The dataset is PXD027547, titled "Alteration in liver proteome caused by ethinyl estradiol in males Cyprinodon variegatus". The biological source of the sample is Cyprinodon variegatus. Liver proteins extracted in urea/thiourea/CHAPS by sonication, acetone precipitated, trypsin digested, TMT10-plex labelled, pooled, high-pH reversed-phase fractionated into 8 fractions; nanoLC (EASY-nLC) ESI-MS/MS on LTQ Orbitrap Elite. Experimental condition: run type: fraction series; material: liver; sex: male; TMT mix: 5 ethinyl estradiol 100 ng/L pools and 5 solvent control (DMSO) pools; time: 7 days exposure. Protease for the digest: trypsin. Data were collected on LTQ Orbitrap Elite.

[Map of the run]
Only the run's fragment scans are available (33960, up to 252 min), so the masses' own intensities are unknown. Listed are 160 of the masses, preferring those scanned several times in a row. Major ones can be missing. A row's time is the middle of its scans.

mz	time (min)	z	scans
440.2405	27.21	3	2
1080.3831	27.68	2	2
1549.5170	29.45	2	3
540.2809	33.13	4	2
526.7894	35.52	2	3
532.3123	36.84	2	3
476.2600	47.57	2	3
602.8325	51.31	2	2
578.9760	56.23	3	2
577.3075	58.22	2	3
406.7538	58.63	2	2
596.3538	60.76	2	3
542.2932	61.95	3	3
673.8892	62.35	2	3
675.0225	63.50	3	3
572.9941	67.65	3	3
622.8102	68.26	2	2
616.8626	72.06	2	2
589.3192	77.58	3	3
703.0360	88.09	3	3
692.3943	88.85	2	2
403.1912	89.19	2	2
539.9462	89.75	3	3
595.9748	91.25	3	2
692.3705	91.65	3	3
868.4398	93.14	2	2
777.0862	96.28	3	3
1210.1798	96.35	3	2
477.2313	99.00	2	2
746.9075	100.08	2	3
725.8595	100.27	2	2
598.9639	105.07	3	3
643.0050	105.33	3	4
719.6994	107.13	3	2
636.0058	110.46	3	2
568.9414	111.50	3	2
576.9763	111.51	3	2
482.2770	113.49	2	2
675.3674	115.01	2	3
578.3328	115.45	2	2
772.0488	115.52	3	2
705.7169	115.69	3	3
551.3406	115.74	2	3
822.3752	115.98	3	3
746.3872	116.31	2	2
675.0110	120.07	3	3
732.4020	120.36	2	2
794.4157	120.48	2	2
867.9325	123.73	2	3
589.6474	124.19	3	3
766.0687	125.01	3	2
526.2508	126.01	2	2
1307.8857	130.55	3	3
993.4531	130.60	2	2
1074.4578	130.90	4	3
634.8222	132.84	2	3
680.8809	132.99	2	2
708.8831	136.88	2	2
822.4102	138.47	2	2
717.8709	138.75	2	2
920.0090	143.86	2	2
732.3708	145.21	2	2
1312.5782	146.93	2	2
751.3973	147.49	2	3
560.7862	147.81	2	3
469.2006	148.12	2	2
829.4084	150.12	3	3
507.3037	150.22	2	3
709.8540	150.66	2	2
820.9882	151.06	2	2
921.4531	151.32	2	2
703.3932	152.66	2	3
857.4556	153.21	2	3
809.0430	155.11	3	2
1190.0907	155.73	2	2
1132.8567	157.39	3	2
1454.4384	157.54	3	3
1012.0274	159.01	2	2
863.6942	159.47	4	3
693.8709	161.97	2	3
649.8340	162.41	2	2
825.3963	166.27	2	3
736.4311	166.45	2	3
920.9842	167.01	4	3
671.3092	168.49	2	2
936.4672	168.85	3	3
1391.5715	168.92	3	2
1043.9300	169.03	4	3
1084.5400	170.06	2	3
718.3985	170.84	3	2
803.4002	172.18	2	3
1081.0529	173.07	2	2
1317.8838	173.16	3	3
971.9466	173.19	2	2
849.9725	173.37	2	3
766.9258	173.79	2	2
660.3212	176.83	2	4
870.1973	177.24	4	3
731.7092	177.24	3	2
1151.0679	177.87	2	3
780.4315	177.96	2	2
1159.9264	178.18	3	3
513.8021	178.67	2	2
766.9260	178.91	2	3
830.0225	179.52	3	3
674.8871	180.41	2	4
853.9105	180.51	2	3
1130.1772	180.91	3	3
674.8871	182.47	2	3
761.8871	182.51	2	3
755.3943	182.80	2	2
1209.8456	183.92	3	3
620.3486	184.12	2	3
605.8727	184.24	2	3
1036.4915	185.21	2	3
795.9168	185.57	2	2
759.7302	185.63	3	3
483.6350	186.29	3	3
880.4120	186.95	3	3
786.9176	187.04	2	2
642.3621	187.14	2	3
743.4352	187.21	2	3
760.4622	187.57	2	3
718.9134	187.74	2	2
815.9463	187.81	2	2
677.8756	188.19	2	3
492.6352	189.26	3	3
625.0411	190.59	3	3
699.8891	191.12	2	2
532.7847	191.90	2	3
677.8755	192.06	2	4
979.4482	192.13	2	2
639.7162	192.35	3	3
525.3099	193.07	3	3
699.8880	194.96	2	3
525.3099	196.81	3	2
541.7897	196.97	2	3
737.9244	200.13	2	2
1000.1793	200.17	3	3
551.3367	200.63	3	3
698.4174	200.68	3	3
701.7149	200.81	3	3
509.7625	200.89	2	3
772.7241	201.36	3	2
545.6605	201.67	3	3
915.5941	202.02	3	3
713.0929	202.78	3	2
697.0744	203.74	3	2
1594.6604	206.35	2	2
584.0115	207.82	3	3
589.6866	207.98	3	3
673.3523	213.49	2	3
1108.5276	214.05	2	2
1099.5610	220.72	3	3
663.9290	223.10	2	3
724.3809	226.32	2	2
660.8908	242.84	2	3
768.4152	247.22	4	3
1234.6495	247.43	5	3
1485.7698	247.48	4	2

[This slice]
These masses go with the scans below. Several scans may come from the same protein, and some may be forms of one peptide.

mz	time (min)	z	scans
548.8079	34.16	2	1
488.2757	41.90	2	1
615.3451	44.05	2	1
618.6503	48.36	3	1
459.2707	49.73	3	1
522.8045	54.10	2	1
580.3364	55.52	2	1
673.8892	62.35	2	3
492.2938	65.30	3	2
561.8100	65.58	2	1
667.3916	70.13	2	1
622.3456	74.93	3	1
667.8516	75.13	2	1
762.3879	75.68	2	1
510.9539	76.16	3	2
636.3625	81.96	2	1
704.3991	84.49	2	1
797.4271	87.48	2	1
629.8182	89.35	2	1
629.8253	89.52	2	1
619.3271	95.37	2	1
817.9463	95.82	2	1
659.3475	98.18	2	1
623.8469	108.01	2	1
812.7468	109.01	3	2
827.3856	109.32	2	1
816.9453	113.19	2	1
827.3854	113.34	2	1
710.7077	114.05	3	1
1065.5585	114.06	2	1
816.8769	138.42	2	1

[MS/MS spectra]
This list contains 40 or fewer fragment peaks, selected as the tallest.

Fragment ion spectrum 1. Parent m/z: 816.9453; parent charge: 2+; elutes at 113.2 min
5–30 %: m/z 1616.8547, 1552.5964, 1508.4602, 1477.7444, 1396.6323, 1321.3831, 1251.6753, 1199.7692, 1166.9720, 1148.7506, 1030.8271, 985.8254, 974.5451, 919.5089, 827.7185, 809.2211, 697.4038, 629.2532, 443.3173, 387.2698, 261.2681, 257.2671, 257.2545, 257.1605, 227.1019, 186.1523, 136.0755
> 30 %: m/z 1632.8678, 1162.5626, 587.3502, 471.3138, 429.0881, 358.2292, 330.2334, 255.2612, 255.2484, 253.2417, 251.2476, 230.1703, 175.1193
Fragment matches: immonium Y (136.0755) | y1 (175.1193) | intact tag (230.1703) | y2-17 (257.1605) | a1 (330.2334) | b1 (358.2292) | y3 (387.2698) | a2 (443.3173) | b2 (471.3138) | y5 (587.3502) | b4 (697.4038) | y10 (1162.5626) | parent (1632.8678)
Possible peptides:
#1 (+229.16)-QLPEYADAEIVR (90%)
Source protein: MYG1 exonuclease (A0A3Q2CRR2)

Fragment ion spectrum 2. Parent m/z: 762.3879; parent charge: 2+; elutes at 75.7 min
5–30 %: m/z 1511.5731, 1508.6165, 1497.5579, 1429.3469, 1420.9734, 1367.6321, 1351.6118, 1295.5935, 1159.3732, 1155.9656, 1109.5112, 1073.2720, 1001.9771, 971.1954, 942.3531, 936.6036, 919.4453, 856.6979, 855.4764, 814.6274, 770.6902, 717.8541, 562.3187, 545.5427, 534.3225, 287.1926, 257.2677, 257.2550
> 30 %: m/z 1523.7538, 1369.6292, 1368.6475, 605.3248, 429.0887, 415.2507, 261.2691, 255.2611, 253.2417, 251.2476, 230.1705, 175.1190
Fragment matches: y1 (175.1190) | intact tag (230.1705) | b1 (287.1926) | b2 (415.2507) | a3 (534.3225) | b3 (562.3187) | y5 (605.3248) | b7 (919.4453)
Possible peptides:
#1 (+229.16)-GQFGQGDSETLR (85%)
Source protein: Alpha-mannosidase (A0A3Q2E2J6)

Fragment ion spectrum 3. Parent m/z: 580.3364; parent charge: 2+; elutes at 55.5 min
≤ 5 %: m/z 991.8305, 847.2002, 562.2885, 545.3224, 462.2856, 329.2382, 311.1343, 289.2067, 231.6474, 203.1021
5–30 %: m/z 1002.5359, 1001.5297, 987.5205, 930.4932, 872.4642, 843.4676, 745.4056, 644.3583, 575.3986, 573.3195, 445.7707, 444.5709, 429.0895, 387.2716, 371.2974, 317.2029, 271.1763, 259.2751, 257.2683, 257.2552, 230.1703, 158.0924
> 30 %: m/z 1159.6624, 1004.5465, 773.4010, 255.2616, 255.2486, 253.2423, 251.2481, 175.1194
Fragment matches: y1-17 (158.0924) | y1 (175.1194) | intact tag (230.1703) | y2-17 (271.1763) | a1 (289.2067) | b1 (317.2029) | y3 (387.2716) | a3 (545.3224) | b3 (573.3195) | b4 (644.3583) | a5 (745.4056) | b5 (773.4010) | y7 (843.4676) | b6 (872.4642) | parent (1159.6624)
Possible peptides:
#1 (+229.16)-SQQAEVLR (99%)
Source protein: SH3 domain-binding glutamic acid-rich-like protein 3 (A0A3Q2D1Y2)

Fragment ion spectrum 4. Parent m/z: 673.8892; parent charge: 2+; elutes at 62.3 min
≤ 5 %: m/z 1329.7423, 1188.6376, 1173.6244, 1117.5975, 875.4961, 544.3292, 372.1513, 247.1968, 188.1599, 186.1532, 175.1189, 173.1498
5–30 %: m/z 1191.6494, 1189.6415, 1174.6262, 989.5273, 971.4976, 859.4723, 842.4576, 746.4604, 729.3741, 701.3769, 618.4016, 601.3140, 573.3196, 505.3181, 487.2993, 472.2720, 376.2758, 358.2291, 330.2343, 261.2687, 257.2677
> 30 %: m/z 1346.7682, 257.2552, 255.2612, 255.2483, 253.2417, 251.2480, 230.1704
Fragment matches: intact tag (230.1704) | a1 (330.2343) | b1 (358.2291) | y1 (376.2758) | b2 (472.2720) | y2 (505.3181) | a3 (573.3196) | b3 (601.3140) | y3 (618.4016) | a4 (701.3769) | b4 (729.3741) | y4 (746.4604) | b5 (842.4576) | y5 (875.4961) | b6 (971.4976) | parent (1346.7682)
Possible peptides:
#1 (+229.16)-QNEQLEK(+229.16) (99%)
Source protein: Clathrin light chain (A0A3Q2G3M1)

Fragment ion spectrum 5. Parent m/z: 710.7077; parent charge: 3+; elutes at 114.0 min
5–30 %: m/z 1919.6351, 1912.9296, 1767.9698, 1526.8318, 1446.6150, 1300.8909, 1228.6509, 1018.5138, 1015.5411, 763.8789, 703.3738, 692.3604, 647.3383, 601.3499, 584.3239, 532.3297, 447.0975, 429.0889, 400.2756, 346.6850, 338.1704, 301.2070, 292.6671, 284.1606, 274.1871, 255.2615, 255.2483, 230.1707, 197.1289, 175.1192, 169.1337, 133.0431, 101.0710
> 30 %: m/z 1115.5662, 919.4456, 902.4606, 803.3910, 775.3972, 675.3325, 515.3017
Fragment matches: immonium Q (101.0710) | immonium C(cam) (133.0431) | int(PV-28) (169.1337) | y1 (175.1192) | int(PV) (197.1289) | intact tag (230.1707) | y2 (274.1871) | int(PVS) (284.1606) | b1 (301.2070) | b2 (400.2756) | b3 (515.3017) | a4 (647.3383) | b4 (675.3325) | y6 (703.3738) | a5 (775.3972) | b5 (803.3910) | b6 (902.4606) | y8 (919.4456) | b7 (1015.5411) | y9 (1018.5138) | y10 (1115.5662) | y11 (1228.6509)
Possible peptides:
#1 (+229.16)-AVDC(+57.02)QVLPVSEATQEVR (99%)
Source protein: Alpha-mannosidase (A0A3Q2E2J6)

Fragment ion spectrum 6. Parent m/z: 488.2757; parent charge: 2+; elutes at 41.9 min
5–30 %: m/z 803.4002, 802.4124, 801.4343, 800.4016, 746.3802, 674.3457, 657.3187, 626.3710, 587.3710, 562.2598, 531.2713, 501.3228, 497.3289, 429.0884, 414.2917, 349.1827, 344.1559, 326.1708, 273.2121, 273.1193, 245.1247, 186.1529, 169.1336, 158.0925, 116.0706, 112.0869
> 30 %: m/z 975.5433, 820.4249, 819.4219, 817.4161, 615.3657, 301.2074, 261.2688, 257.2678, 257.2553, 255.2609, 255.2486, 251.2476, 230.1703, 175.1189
Fragment matches: immonium R-17 (112.0869) | y1-17 (158.0925) | y1 (175.1189) | intact tag (230.1703) | y2-17 (273.1193) | a1 (273.2121) | b1 (301.2074) | y3-17 (344.1559) | b2 (414.2917) | b3 (501.3228) | y5 (562.2598) | a4 (587.3710) | b4 (615.3657) | b6 (801.4343) | parent (975.5433)
Possible peptides:
#1 (+229.16)-AISNADR (98%)
Source protein: Clathrin light chain (A0A3Q2G3M1)

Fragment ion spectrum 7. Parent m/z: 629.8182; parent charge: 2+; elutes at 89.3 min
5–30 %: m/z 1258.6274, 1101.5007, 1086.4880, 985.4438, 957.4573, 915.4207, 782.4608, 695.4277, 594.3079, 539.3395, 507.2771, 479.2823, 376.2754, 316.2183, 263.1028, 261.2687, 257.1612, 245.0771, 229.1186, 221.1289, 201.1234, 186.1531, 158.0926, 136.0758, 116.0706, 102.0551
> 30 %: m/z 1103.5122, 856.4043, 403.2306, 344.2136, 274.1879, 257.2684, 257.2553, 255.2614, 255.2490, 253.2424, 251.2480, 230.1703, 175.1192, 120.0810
Fragment matches: immonium E (102.0551) | immonium F (120.0810) | immonium Y (136.0758) | y1-17 (158.0926) | y1 (175.1192) | intact tag (230.1703) | y2-17 (257.1612) | y2 (274.1879) | a1 (316.2183) | b1 (344.2136) | y3 (403.2306) | a2 (479.2823) | b2 (507.2771) | b3 (594.3079) | b5 (856.4043) | y7 (915.4207) | a6 (957.4573) | b6 (985.4438) | parent (1258.6274)
Possible peptides:
#1 (+229.16)-NYSFDEVR (99%)
Source protein: Nicotinamide phosphoribosyltransferase (A0A3Q2C6D6)

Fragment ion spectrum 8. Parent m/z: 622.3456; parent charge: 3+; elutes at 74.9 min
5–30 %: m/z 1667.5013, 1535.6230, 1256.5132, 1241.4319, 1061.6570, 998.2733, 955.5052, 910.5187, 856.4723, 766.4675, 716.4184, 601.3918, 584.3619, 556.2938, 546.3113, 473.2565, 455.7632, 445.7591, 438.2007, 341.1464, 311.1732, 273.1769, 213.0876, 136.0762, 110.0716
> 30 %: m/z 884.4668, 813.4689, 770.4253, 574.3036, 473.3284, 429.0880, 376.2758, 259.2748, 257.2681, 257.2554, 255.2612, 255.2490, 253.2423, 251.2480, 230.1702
Fragment matches: int(PD) (213.0876) | intact tag (230.1702) | int(PVN) (311.1732) | int(PDQ) (341.1464) | y1 (376.2758) | int(PPDQ) (438.2007) | y6^2 (455.7632) | b3 (473.2565) | y2 (473.3284) | a4 (546.3113) | b4-18 (556.2938) | b4 (574.3036) | y3-17 (584.3619) | y3 (601.3918) | y4 (716.4184) | b6 (770.4253) | y5 (813.4689) | a7 (856.4723) | b7 (884.4668) | y6 (910.5187) | b8 (955.5052)
Possible peptides:
#1 (+229.16)-GGETPVNAPPDQPK(+229.16) (99%)
Source protein: Protein LYRIC-like (A0A3Q2EIF1)

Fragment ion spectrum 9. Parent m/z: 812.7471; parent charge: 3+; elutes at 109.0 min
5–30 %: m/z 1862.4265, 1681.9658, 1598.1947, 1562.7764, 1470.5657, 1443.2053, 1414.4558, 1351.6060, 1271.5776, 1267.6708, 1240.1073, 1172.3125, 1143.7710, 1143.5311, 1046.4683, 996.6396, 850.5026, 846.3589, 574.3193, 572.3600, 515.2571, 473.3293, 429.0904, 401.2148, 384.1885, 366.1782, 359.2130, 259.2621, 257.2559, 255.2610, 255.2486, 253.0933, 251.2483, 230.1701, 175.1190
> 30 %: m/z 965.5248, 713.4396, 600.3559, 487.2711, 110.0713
Fragment matches: immonium H (110.0713) | y1 (175.1190) | intact tag (230.1701) | int(HD) (253.0933) | b1 (359.2130) | int(IHD) (366.1782) | y3-17 (384.1885) | y3 (401.2148) | b2 (487.2711) | y4 (515.2571) | a3 (572.3600) | b8-18^2 (574.3193) | b3 (600.3559) | b4 (713.4396) | y7 (846.3589) | b5 (850.5026) | b6 (965.5248) | y9 (1046.4683) | y10 (1143.5311) | y11 (1271.5776)
Possible peptides:
#1 (+229.16)-EQIIHDLSQPSISEDNPER (99%)
Source protein: UDP-glucose 6-dehydrogenase (A0A3Q2DVF3)

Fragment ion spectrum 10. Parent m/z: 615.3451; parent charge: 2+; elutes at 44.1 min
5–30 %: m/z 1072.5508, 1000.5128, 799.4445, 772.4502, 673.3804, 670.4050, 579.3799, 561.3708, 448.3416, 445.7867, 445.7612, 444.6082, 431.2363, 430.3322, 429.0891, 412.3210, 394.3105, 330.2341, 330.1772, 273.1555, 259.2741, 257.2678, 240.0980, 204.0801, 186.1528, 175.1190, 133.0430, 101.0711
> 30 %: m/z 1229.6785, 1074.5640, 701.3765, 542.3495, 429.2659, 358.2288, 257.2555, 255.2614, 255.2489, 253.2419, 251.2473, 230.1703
Fragment matches: immonium Q (101.0711) | y1 (175.1190) | intact tag (230.1703) | a1 (330.2341) | b1 (358.2288) | b2 (429.2659) | y3 (431.2363) | b3 (542.3495) | b4 (670.4050) | b5 (799.4445) | parent (1229.6785)
Possible peptides:
#1 (+229.16)-QALQEQQR (99%)
Source protein: Intersectin-1 (A0A3Q2E8C0)

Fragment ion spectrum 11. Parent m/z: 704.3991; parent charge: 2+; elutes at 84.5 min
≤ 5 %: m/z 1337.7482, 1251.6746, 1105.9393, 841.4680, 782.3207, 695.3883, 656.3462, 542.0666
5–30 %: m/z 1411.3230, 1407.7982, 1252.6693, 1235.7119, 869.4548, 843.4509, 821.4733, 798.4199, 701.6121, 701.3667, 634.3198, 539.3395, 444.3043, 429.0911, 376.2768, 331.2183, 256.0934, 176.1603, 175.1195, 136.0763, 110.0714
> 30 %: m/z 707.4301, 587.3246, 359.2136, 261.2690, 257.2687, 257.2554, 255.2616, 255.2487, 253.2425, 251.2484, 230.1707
Fragment matches: immonium Y (136.0763) | intact tag (230.1707) | a1 (331.2183) | b1 (359.2136) | y1 (376.2768) | a2 (444.3043) | y2 (539.3395) | b3 (587.3246) | parent-18^2 (695.3883) | b4 (701.3667) | y4 (707.4301) | b5 (798.4199) | y5 (821.4733) | a6 (841.4680) | b6 (869.4548) | parent (1407.7982)
Possible peptides:
#1 (+229.16)-EIDNPAYK(+229.16) (99%)
Source protein: Calreticulin (A0A3Q2DK11)

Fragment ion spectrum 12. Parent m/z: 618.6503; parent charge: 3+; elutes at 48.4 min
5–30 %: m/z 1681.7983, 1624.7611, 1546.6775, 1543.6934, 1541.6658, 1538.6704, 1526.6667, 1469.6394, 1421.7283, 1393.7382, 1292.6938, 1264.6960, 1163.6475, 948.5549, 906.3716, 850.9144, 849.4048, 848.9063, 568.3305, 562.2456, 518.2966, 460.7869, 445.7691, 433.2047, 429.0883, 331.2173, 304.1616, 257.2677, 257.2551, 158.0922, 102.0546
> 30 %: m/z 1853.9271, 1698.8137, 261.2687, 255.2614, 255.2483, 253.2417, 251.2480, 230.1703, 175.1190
Fragment matches: immonium E (102.0546) | y1-17 (158.0922) | y1 (175.1190) | intact tag (230.1703) | y2 (304.1616) | b1 (331.2173) | y3 (433.2047) | b5^2 (518.2966) | y4 (562.2456) | y7 (906.3716) | b4 (948.5549) | b6 (1163.6475) | a7 (1264.6960) | b7 (1292.6938) | a8 (1393.7382) | b8 (1421.7283) | parent (1853.9271)
Possible peptides:
#1 (+229.16)-TMK(+229.16)ESQEEEER (99%)
Source protein: Calreticulin (A0A3Q2DK11)

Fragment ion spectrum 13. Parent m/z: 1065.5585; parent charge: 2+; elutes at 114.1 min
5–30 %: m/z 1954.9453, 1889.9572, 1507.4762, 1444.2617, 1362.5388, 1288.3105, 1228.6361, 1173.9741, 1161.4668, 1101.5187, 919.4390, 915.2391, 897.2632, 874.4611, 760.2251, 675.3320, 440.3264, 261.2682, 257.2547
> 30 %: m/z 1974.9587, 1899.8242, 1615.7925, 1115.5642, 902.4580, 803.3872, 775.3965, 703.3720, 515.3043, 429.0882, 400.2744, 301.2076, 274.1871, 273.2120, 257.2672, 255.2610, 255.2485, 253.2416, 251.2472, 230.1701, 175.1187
Same neutral mass as scan 5, at another charge and at about the same time. Shared peaks include that scan's b5, b6, y1, y2, y6, y8, y10 and y11.
Fragment matches: y1 (175.1187) | intact tag (230.1701) | a1 (273.2120) | y2 (274.1871) | b1 (301.2076) | b2 (400.2744) | b3 (515.3043) | b4 (675.3320) | y6 (703.3720) | a5 (775.3965) | b5 (803.3872) | a6 (874.4611) | b6 (902.4580) | y8 (919.4390) | y10 (1115.5642) | y11 (1228.6361) | y14 (1615.7925)
Possible peptides:
#1 (+229.16)-AVDC(+57.02)QVLPVSEATQEVR (99%)
Source protein: Alpha-mannosidase (A0A3Q2E2J6)

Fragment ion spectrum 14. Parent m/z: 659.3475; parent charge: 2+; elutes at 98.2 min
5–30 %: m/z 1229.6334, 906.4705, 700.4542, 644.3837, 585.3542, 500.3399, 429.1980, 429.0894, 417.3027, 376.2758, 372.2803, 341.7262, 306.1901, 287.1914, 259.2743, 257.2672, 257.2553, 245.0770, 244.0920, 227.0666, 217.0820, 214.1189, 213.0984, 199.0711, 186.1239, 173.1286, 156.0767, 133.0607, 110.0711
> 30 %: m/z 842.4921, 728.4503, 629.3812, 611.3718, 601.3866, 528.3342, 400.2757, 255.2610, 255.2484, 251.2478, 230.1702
Fragment matches: y1 (133.0607) | int(VN-28) (186.1239) | int(VN) (214.1189) | intact tag (230.1702) | y2-18 (244.0920) | y2-17 (245.0770) | b1 (287.1914) | a2 (372.2803) | b2 (400.2757) | a3 (500.3399) | b3 (528.3342) | a4 (601.3866) | b4-18 (611.3718) | b4 (629.3812) | a5 (700.4542) | b5 (728.4503) | b6 (842.4921)
Possible peptides:
#1 (+229.16)-GLQTVNVDEN (99%)
Source protein: Large ribosomal subunit protein eL31 (A0A3Q2E6W8)

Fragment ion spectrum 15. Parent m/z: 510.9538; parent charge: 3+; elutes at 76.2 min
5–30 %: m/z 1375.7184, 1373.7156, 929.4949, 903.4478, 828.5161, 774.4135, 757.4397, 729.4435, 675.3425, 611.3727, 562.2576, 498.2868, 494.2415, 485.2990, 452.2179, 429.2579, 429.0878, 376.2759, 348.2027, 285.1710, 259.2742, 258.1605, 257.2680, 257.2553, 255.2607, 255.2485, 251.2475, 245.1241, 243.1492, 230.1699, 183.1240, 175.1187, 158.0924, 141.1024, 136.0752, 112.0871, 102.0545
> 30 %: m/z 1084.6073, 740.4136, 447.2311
Fragment matches: immonium E (102.0545) | immonium R-17 (112.0871) | y1-17 (158.0924) | y1 (175.1187) | intact tag (230.1699) | y2-17 (245.1241) | b2^2 (258.1605) | y4 (447.2311) | b6^2 (485.2990) | b2-17 (498.2868) | y5 (562.2576) | b3-17 (611.3727) | y6 (675.3425) | a4 (729.4435) | b4-17 (740.4136) | b4 (757.4397) | y7 (774.4135) | y8 (903.4478)
Possible peptides:
#1 (+229.16)-ERLEVLDANSR (99%)
Source protein: Clathrin light chain (A0A3Q2G3M1)

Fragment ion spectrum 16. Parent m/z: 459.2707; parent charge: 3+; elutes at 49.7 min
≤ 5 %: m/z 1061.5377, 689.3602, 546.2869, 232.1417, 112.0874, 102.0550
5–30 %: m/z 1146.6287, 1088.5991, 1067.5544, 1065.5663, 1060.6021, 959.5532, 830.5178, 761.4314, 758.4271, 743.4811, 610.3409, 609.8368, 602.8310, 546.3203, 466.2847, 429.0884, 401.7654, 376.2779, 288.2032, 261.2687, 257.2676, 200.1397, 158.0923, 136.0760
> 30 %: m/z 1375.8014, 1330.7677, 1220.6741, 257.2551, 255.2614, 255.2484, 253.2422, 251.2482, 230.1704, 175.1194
Fragment matches: immonium E (102.0550) | immonium R-17 (112.0874) | y1-17 (158.0923) | y1 (175.1194) | intact tag (230.1704) | y2 (288.2032) | y4 (546.2869) | b3 (830.5178) | b4 (959.5532) | a5 (1060.6021) | b5 (1088.5991) | parent (1375.8014)
Possible peptides:
#1 (+229.16)-NK(+229.16)EEELR (65%)
Source protein: KH domain-containing, RNA-binding, signal transduction-associated protein 1 (A0A3Q2FUE2), if the peptide is right

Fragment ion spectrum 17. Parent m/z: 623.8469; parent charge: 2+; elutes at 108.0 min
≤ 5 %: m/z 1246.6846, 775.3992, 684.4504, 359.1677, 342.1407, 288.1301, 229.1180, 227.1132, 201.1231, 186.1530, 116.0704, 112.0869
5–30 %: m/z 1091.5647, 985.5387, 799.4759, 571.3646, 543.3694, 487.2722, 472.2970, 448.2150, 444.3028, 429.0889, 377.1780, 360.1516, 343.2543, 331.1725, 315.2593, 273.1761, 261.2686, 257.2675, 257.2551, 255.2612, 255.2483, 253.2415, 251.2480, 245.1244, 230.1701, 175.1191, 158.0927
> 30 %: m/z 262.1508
Fragment matches: immonium R-17 (112.0869) | y1-17 (158.0927) | y1 (175.1191) | int(EV-28) (201.1231) | int(EV) (229.1180) | intact tag (230.1701) | y2-17 (245.1244) | y2 (262.1508) | a1 (315.2593) | b1 (343.2543) | y3-18 (359.1677) | y3-17 (360.1516) | y3 (377.1780) | a2 (444.3028) | y4 (448.2150) | b2 (472.2970) | a3 (543.3694) | b3 (571.3646) | b4 (684.4504) | y7 (775.3992) | b5 (799.4759) | b7 (985.5387) | parent (1246.6846)
Possible peptides:
#1 (+229.16)-LEVLDAN(+0.98)SR (99%)
Source protein: Clathrin light chain (A0A3Q2G3M1)

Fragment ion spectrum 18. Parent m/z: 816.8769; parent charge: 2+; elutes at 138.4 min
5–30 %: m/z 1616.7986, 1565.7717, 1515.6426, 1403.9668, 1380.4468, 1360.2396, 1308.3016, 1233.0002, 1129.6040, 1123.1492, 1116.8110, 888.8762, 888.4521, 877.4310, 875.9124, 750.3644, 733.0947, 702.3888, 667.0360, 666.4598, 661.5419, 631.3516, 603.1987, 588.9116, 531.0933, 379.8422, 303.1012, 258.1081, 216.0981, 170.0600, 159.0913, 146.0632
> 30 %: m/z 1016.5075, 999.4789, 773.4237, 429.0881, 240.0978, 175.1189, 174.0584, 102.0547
Fragment matches: immonium E (102.0547) | a1 (146.0632) | immonium W (159.0913) | b1 (174.0584) | y1 (175.1189) | int(DAA) (258.1081) | b2 (303.1012) | y5 (631.3516) | y6 (702.3888) | y7 (773.4237) | y8 (888.4521) | y9-17 (999.4789) | y9 (1016.5075)
Possible peptides:
#1 (+42.01)-MEQWQDAASQQLR (99%)
Source protein: Protein LYRIC-like (A0A3Q2EIF1)

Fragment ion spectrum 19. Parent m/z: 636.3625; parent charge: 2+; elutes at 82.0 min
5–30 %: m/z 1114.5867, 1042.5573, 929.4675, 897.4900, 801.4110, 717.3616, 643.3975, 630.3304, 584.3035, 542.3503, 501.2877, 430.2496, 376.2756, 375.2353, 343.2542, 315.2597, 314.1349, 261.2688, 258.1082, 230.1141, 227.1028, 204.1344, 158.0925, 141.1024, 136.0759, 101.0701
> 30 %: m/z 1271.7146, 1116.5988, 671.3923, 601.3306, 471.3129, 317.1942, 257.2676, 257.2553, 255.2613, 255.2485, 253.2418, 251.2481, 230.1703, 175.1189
Fragment matches: immonium Q (101.0701) | y1-17 (158.0925) | y1 (175.1189) | intact tag (230.1703) | int(PES) (314.1349) | a1 (315.2597) | b1 (343.2542) | y3 (375.2353) | b2 (471.3129) | b3 (542.3503) | y5-17 (584.3035) | y5 (601.3306) | a4 (643.3975) | b4 (671.3923) | y7 (801.4110) | b6 (897.4900) | y8 (929.4675) | parent (1271.7146)
Possible peptides:
#1 (+229.16)-LQAEPESLR (99%)
Source protein: Clathrin light chain (A0A3Q2G3M1)

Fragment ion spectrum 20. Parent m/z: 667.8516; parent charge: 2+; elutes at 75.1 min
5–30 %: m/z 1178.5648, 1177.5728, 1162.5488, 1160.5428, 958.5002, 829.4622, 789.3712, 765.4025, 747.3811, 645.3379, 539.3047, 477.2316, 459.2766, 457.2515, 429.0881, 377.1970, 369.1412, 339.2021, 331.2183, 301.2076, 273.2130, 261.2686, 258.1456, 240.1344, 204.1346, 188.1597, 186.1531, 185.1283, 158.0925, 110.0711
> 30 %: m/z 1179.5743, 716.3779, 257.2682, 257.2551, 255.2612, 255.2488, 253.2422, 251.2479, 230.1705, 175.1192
Fragment matches: y1-17 (158.0925) | y1 (175.1192) | intact tag (230.1705) | b1 (331.2183) | y3 (377.1970) | b2 (459.2766) | b4 (645.3379) | b5 (716.3779) | y7 (747.3811) | b6 (829.4622) | b7 (958.5002)
Possible peptides:
#1 (+229.16)-TQEGALEMAR (99%)
Source protein: MYG1 exonuclease (A0A3Q2CRR2)

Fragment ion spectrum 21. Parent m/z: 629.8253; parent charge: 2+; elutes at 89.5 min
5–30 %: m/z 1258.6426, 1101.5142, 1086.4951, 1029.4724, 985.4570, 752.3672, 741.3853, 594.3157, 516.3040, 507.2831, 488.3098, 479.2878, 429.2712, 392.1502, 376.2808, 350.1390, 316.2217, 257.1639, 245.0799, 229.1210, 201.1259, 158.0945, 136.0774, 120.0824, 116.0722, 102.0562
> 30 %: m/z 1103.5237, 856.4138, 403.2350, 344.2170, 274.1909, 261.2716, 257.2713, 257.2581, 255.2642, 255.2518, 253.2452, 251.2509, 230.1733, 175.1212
Same precursor as scan 7 and at about the same time. Recurring here: scan 7's b1, b2, b3, b5, b6, y1, y2 and y3.
Fragment matches: immonium E (102.0562) | immonium F (120.0824) | immonium Y (136.0774) | y1-17 (158.0945) | y1 (175.1212) | intact tag (230.1733) | y2-17 (257.1639) | y2 (274.1909) | a1 (316.2217) | b1 (344.2170) | int(SFD) (350.1390) | int(FDE) (392.1502) | y3 (403.2350) | a2 (479.2878) | b2 (507.2831) | b3 (594.3157) | b4 (741.3853) | y6 (752.3672) | b5 (856.4138) | b6 (985.4570) | parent (1258.6426)
Possible peptides:
#1 (+229.16)-NYSFDEVR (90%)
Source protein: Nicotinamide phosphoribosyltransferase (A0A3Q2C6D6)

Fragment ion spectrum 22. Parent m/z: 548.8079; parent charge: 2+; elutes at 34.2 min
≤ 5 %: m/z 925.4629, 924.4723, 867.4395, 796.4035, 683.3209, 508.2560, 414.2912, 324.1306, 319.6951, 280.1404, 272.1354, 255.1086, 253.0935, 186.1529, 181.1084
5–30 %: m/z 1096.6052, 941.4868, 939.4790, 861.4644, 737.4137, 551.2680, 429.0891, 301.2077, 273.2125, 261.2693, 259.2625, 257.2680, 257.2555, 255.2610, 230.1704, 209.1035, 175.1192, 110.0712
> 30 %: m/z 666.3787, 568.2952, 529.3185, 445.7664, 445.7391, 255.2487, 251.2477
Fragment matches: immonium H (110.0712) | y1 (175.1192) | intact tag (230.1704) | y2-17 (272.1354) | a1 (273.2125) | int(HAA) (280.1404) | b1 (301.2077) | int(DHA) (324.1306) | b2 (414.2912) | b3 (529.3185) | y5-17 (551.2680) | y5 (568.2952) | b4 (666.3787) | y6 (683.3209) | b5 (737.4137) | y7 (796.4035) | parent (1096.6052)
Possible peptides:
#1 (+229.16)-AIDHAANR (99%)
Source protein: Very long-chain specific acyl-CoA dehydrogenase, mitochondrial (A0A3Q2CGW1)

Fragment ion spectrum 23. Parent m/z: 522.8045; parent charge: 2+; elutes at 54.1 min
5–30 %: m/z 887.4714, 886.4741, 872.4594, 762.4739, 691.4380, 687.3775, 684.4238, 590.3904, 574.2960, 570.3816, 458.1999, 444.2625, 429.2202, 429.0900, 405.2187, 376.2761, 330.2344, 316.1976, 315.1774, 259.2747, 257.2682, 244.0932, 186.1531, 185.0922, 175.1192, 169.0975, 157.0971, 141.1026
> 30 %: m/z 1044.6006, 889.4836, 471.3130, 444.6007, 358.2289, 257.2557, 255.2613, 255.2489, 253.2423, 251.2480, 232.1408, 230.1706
Fragment matches: y1 (175.1192) | intact tag (230.1706) | y2 (232.1408) | a1 (330.2344) | b1 (358.2289) | y4-17 (458.1999) | b2 (471.3130) | b3 (570.3816) | y5 (574.2960) | b4 (684.4238) | y6 (687.3775) | parent (1044.6006)
Possible peptides:
#1 (+229.16)-QLVNEGR (99%)
Source protein: Alpha-mannosidase (A0A3Q2E2J6)

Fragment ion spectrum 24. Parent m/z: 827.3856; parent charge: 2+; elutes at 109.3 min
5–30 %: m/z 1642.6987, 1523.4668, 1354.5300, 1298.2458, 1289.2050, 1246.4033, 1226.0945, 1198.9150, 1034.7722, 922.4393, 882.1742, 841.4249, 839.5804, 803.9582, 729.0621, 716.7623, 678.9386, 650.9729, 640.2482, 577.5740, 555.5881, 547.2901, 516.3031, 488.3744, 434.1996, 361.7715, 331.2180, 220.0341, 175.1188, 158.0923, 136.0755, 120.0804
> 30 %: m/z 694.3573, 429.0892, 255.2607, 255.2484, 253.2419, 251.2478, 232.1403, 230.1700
Fragment matches: immonium F (120.0804) | immonium Y (136.0755) | y1-17 (158.0923) | y1 (175.1188) | intact tag (230.1700) | y2 (232.1403) | b1 (331.2180) | y4 (434.1996) | b3 (547.2901) | b4 (694.3573) | b5 (841.4249)
Possible peptides:
#1 (+229.16)-TSEFFYTDSN(+0.98)GR (90%)
Source protein: Alpha-mannosidase (A0A3Q2E2J6)

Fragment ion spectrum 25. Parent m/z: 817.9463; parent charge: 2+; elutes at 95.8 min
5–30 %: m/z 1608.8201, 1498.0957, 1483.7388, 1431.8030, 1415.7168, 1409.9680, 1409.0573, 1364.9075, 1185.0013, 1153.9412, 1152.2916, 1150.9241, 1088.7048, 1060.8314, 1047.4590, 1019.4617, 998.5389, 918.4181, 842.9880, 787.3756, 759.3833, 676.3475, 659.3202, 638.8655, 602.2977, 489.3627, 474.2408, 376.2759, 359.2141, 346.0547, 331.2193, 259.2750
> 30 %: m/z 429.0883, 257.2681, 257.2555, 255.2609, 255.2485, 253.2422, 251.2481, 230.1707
Fragment matches: intact tag (230.1707) | a1 (331.2193) | b1 (359.2141) | y1 (376.2759) | b2 (474.2408) | y2 (489.3627) | b3 (602.2977) | b4 (659.3202) | a5 (759.3833) | b5 (787.3756) | b6 (918.4181) | a7 (1019.4617) | b7 (1047.4590)
Possible peptides:
#1 (+229.16)-EDQGQMEVLK(+229.16) (99%)
Source protein: Cordon-bleu WH2 repeat protein like 1 (A0A3Q2C8X7)

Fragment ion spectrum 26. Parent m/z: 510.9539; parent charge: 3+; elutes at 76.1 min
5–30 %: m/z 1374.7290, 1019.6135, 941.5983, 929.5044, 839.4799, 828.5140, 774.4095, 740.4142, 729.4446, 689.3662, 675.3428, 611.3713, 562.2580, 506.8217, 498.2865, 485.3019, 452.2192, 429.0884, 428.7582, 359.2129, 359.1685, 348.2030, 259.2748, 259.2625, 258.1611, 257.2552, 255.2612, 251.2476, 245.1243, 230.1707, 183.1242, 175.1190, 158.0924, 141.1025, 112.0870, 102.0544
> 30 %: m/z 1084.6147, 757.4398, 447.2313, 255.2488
The same precursor as scan 15 and at about the same time. Shared peaks include that scan's b2^2, b4, b6^2, y1, y4, y5, y6 and y7.
Fragment matches: immonium E (102.0544) | immonium R-17 (112.0870) | y1-17 (158.0924) | y1 (175.1190) | intact tag (230.1707) | y2-17 (245.1243) | b2^2 (258.1611) | y3-17 (359.1685) | b1 (359.2129) | b5^2 (428.7582) | y4 (447.2313) | b6^2 (485.3019) | b2-17 (498.2865) | y5 (562.2580) | b3-17 (611.3713) | y6 (675.3428) | a4 (729.4446) | b4-17 (740.4142) | b4 (757.4398) | y7 (774.4095) | b5-17 (839.4799) | b7 (1084.6147)
Possible peptides:
#1 (+229.16)-ERLEVLDANSR (99%)
Source protein: Clathrin light chain (A0A3Q2G3M1)

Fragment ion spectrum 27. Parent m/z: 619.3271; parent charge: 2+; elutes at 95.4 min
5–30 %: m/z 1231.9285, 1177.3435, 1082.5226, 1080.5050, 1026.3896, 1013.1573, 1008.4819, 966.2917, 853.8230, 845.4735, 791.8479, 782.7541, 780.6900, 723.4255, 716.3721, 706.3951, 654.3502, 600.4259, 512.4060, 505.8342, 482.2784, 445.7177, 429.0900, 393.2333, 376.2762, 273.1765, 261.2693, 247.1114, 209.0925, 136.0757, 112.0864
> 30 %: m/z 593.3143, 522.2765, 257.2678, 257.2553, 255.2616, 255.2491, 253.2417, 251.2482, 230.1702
Fragment matches: immonium R-17 (112.0864) | immonium Y (136.0757) | intact tag (230.1702) | y2 (247.1114) | b1 (393.2333) | b2 (522.2765) | b3 (593.3143) | b4 (706.3951) | y6 (716.3721) | b5-17 (845.4735)
Possible peptides:
#1 (+229.16)-YEALREPM (95%)
Source protein: Uncharacterized protein (A0A3Q2CL53)

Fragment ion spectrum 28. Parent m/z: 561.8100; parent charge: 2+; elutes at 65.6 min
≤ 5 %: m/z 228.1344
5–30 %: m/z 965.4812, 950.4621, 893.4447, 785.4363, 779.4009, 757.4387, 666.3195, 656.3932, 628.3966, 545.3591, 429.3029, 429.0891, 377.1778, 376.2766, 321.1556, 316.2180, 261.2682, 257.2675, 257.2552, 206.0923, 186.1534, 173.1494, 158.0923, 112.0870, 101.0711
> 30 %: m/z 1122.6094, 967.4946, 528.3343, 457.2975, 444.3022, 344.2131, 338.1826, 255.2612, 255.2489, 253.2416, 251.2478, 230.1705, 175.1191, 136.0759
Fragment matches: immonium Q (101.0711) | immonium R-17 (112.0870) | immonium Y (136.0759) | y1-17 (158.0923) | y1 (175.1191) | intact tag (230.1705) | a1 (316.2180) | y2-17 (321.1556) | y2 (338.1826) | b1 (344.2131) | a2 (429.3029) | b2 (457.2975) | b3 (528.3343) | a4 (628.3966) | b4 (656.3932) | y5 (666.3195) | a5 (757.4387) | y6 (779.4009) | b5 (785.4363) | parent (1122.6094)
Possible peptides:
#1 (+229.16)-NLAQEYR (90%)
Source protein: Squalene synthase (A0A3Q2DIK4)

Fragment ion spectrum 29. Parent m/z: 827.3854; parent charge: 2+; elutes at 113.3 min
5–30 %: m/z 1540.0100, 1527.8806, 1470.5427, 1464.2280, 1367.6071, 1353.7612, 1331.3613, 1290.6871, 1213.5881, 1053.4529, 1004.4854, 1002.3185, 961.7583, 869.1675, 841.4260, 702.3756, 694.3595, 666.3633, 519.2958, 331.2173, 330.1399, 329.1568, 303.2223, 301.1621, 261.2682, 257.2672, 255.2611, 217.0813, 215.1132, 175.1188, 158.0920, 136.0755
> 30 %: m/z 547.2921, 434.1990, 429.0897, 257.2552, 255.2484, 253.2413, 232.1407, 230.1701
Same precursor as scan 24, but 4 min later. Shared peaks include scan 24's b1, b3, b4, b5, y1, y2 and y4.
Fragment matches: immonium Y (136.0755) | y1-17 (158.0920) | y1 (175.1188) | y2-17 (215.1132) | int(SE) (217.0813) | intact tag (230.1701) | y2 (232.1407) | a1 (303.2223) | y3-18 (329.1568) | y3-17 (330.1399) | b1 (331.2173) | y4 (434.1990) | a3 (519.2958) | b3 (547.2921) | a4 (666.3633) | b4 (694.3595) | b5 (841.4260) | b6 (1004.4854)
Possible peptides:
#1 (+229.16)-TSEFFYTDSN(+0.98)GR (90%)
Source protein: Alpha-mannosidase (A0A3Q2E2J6)

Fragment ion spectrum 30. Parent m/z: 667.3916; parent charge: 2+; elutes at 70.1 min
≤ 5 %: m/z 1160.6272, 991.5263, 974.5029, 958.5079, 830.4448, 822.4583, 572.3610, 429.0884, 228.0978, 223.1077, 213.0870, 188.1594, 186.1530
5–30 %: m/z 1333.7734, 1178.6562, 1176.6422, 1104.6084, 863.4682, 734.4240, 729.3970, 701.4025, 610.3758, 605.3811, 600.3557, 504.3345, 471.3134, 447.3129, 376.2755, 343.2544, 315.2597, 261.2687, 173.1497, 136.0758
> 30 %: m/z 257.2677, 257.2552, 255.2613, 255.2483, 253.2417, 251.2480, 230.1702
Fragment matches: intact tag (230.1702) | a1 (315.2597) | b1 (343.2544) | y1 (376.2755) | y2 (447.3129) | b2 (471.3134) | y3 (504.3345) | a3 (572.3610) | b3 (600.3557) | y4 (605.3811) | a4 (701.4025) | b4 (729.3970) | y5 (734.4240) | b5 (830.4448) | y6 (863.4682) | b7 (958.5079) | y7-17 (974.5029) | y7 (991.5263) | parent (1333.7734)
Possible peptides:
#1 (+229.16)-LQEETGAK(+229.16) (99%)
Source protein: KH domain-containing, RNA-binding, signal transduction-associated protein 1 (A0A3Q2FUE2)

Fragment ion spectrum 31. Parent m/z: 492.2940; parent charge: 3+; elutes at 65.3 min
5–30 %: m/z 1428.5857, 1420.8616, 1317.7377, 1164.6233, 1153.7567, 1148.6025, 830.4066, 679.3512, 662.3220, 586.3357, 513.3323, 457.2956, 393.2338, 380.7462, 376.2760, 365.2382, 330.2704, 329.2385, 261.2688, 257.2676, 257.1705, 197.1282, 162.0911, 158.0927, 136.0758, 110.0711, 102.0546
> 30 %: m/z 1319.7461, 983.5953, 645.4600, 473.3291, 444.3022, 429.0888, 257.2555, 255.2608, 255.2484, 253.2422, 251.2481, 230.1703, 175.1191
Fragment matches: immonium E (102.0546) | y1-17 (158.0927) | y1 (175.1191) | intact tag (230.1703) | b1 (329.2385) | y4^2 (380.7462) | b2 (457.2956) | b3 (586.3357) | y3 (645.4600) | b5 (830.4066)
Possible peptides:
#1 (+229.16)-VQEEDLK(+229.16)R (90%)
Source protein: T-complex protein 1 subunit eta (A0A3Q2CMR5)

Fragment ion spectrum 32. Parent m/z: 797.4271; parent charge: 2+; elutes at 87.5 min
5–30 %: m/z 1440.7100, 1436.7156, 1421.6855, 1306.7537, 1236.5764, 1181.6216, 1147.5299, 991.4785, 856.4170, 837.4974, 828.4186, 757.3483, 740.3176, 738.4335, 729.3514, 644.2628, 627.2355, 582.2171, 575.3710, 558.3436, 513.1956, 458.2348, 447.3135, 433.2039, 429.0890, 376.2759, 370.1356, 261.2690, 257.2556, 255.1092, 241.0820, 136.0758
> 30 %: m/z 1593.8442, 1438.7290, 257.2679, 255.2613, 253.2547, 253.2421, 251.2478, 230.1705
Fragment matches: immonium Y (136.0758) | intact tag (230.1705) | b2-18 (241.0820) | y1 (376.2759) | y2 (447.3135) | b4-17 (513.1956) | y3-17 (558.3436) | y3 (575.3710) | b5-17 (627.2355) | b5 (644.2628) | a6 (729.3514) | y4 (738.4335) | b6-17 (740.3176) | b6 (757.3483) | a7 (828.4186) | y5 (837.4974) | b7 (856.4170) | b9 (1147.5299) | parent (1593.8442)
Possible peptides:
#1 (+42.01)-TDRDNLVYQAK(+229.16) (99%)
Source protein: 14-3-3 protein epsilon (A0A3Q2DWW9)

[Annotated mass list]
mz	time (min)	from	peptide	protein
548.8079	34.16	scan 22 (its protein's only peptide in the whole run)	(+229.16)-AIDHAANR	Very long-chain specific acyl-CoA dehydrogenase, mitochondrial (A0A3Q2CGW1) (rests on one peptide)
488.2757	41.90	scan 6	(+229.16)-AISNADR	Clathrin light chain (A0A3Q2G3M1)
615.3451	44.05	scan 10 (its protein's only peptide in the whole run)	(+229.16)-QALQEQQR	Intersectin-1 (A0A3Q2E8C0) (rests on one peptide)
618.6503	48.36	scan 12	(+229.16)-TMK(+229.16)ESQEEEER	Calreticulin (A0A3Q2DK11)
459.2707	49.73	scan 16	(+229.16)-NK(+229.16)EEELR (uncertain)	KH domain-containing, RNA-binding, signal transduction-associated protein 1 (A0A3Q2FUE2), if the peptide is right
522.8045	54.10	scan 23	(+229.16)-QLVNEGR	Alpha-mannosidase (A0A3Q2E2J6)
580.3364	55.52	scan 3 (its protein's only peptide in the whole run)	(+229.16)-SQQAEVLR	SH3 domain-binding glutamic acid-rich-like protein 3 (A0A3Q2D1Y2) (rests on one peptide)
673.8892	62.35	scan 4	(+229.16)-QNEQLEK(+229.16)	Clathrin light chain (A0A3Q2G3M1)
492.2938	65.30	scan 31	(+229.16)-VQEEDLK(+229.16)R	T-complex protein 1 subunit eta (A0A3Q2CMR5)
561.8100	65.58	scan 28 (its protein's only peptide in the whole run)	(+229.16)-NLAQEYR	Squalene synthase (A0A3Q2DIK4) (rests on one peptide)
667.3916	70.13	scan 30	(+229.16)-LQEETGAK(+229.16)	KH domain-containing, RNA-binding, signal transduction-associated protein 1 (A0A3Q2FUE2)
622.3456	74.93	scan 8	(+229.16)-GGETPVNAPPDQPK(+229.16)	Protein LYRIC-like (A0A3Q2EIF1)
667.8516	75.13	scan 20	(+229.16)-TQEGALEMAR	MYG1 exonuclease (A0A3Q2CRR2)
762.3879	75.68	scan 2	(+229.16)-GQFGQGDSETLR	Alpha-mannosidase (A0A3Q2E2J6)
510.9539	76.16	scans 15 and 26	(+229.16)-ERLEVLDANSR	Clathrin light chain (A0A3Q2G3M1)
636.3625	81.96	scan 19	(+229.16)-LQAEPESLR	Clathrin light chain (A0A3Q2G3M1)
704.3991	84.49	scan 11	(+229.16)-EIDNPAYK(+229.16)	Calreticulin (A0A3Q2DK11)
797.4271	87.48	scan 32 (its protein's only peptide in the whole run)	(+42.01)-TDRDNLVYQAK(+229.16)	14-3-3 protein epsilon (A0A3Q2DWW9) (rests on one peptide)
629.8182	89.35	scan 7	(+229.16)-NYSFDEVR	Nicotinamide phosphoribosyltransferase (A0A3Q2C6D6)
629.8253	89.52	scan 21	(+229.16)-NYSFDEVR	Nicotinamide phosphoribosyltransferase (A0A3Q2C6D6)
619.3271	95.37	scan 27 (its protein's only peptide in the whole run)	(+229.16)-YEALREPM	Uncharacterized protein (A0A3Q2CL53) (rests on one peptide)
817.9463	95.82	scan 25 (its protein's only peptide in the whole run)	(+229.16)-EDQGQMEVLK(+229.16)	Cordon-bleu WH2 repeat protein like 1 (A0A3Q2C8X7) (rests on one peptide)
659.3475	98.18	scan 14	(+229.16)-GLQTVNVDEN	Large ribosomal subunit protein eL31 (A0A3Q2E6W8)
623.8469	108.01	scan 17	(+229.16)-LEVLDAN(+0.98)SR	Clathrin light chain (A0A3Q2G3M1)
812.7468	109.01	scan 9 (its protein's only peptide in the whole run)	(+229.16)-EQIIHDLSQPSISEDNPER	UDP-glucose 6-dehydrogenase (A0A3Q2DVF3) (rests on one peptide)
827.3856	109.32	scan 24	(+229.16)-TSEFFYTDSN(+0.98)GR	Alpha-mannosidase (A0A3Q2E2J6)
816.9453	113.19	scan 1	(+229.16)-QLPEYADAEIVR	MYG1 exonuclease (A0A3Q2CRR2)
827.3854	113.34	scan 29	(+229.16)-TSEFFYTDSN(+0.98)GR	Alpha-mannosidase (A0A3Q2E2J6)
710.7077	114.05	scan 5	(+229.16)-AVDC(+57.02)QVLPVSEATQEVR	Alpha-mannosidase (A0A3Q2E2J6)
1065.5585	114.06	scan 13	(+229.16)-AVDC(+57.02)QVLPVSEATQEVR	Alpha-mannosidase (A0A3Q2E2J6)
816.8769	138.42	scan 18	(+42.01)-MEQWQDAASQQLR	Protein LYRIC-like (A0A3Q2EIF1)

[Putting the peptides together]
- Scans 1 and 20: 2 peptides of MYG1 exonuclease (A0A3Q2CRR2). These scans cover residues 87-98 and 373-382 of its 397 residues.
- Scans 2, 5, 13, 23, 24 and 29: 4 peptides of Alpha-mannosidase (A0A3Q2E2J6). These scans cover residues 80-86, 365-376, 483-499 and 678-689 of its 944 residues.
- Scans 4, 6, 15, 17, 19 and 26: 5 peptides of Clathrin light chain (A0A3Q2G3M1). These scans cover residues 80-95, 103-113 and 134-140 of its 232 residues.
- Scans 8 and 18: 2 peptides of Protein LYRIC-like (A0A3Q2EIF1). These scans cover residues 1-13 and 211-224 of its 532 residues.
- Scans 11 and 12: 2 peptides of Calreticulin (A0A3Q2DK11). These scans cover residues 280-287 and 357-367 of its 428 residues.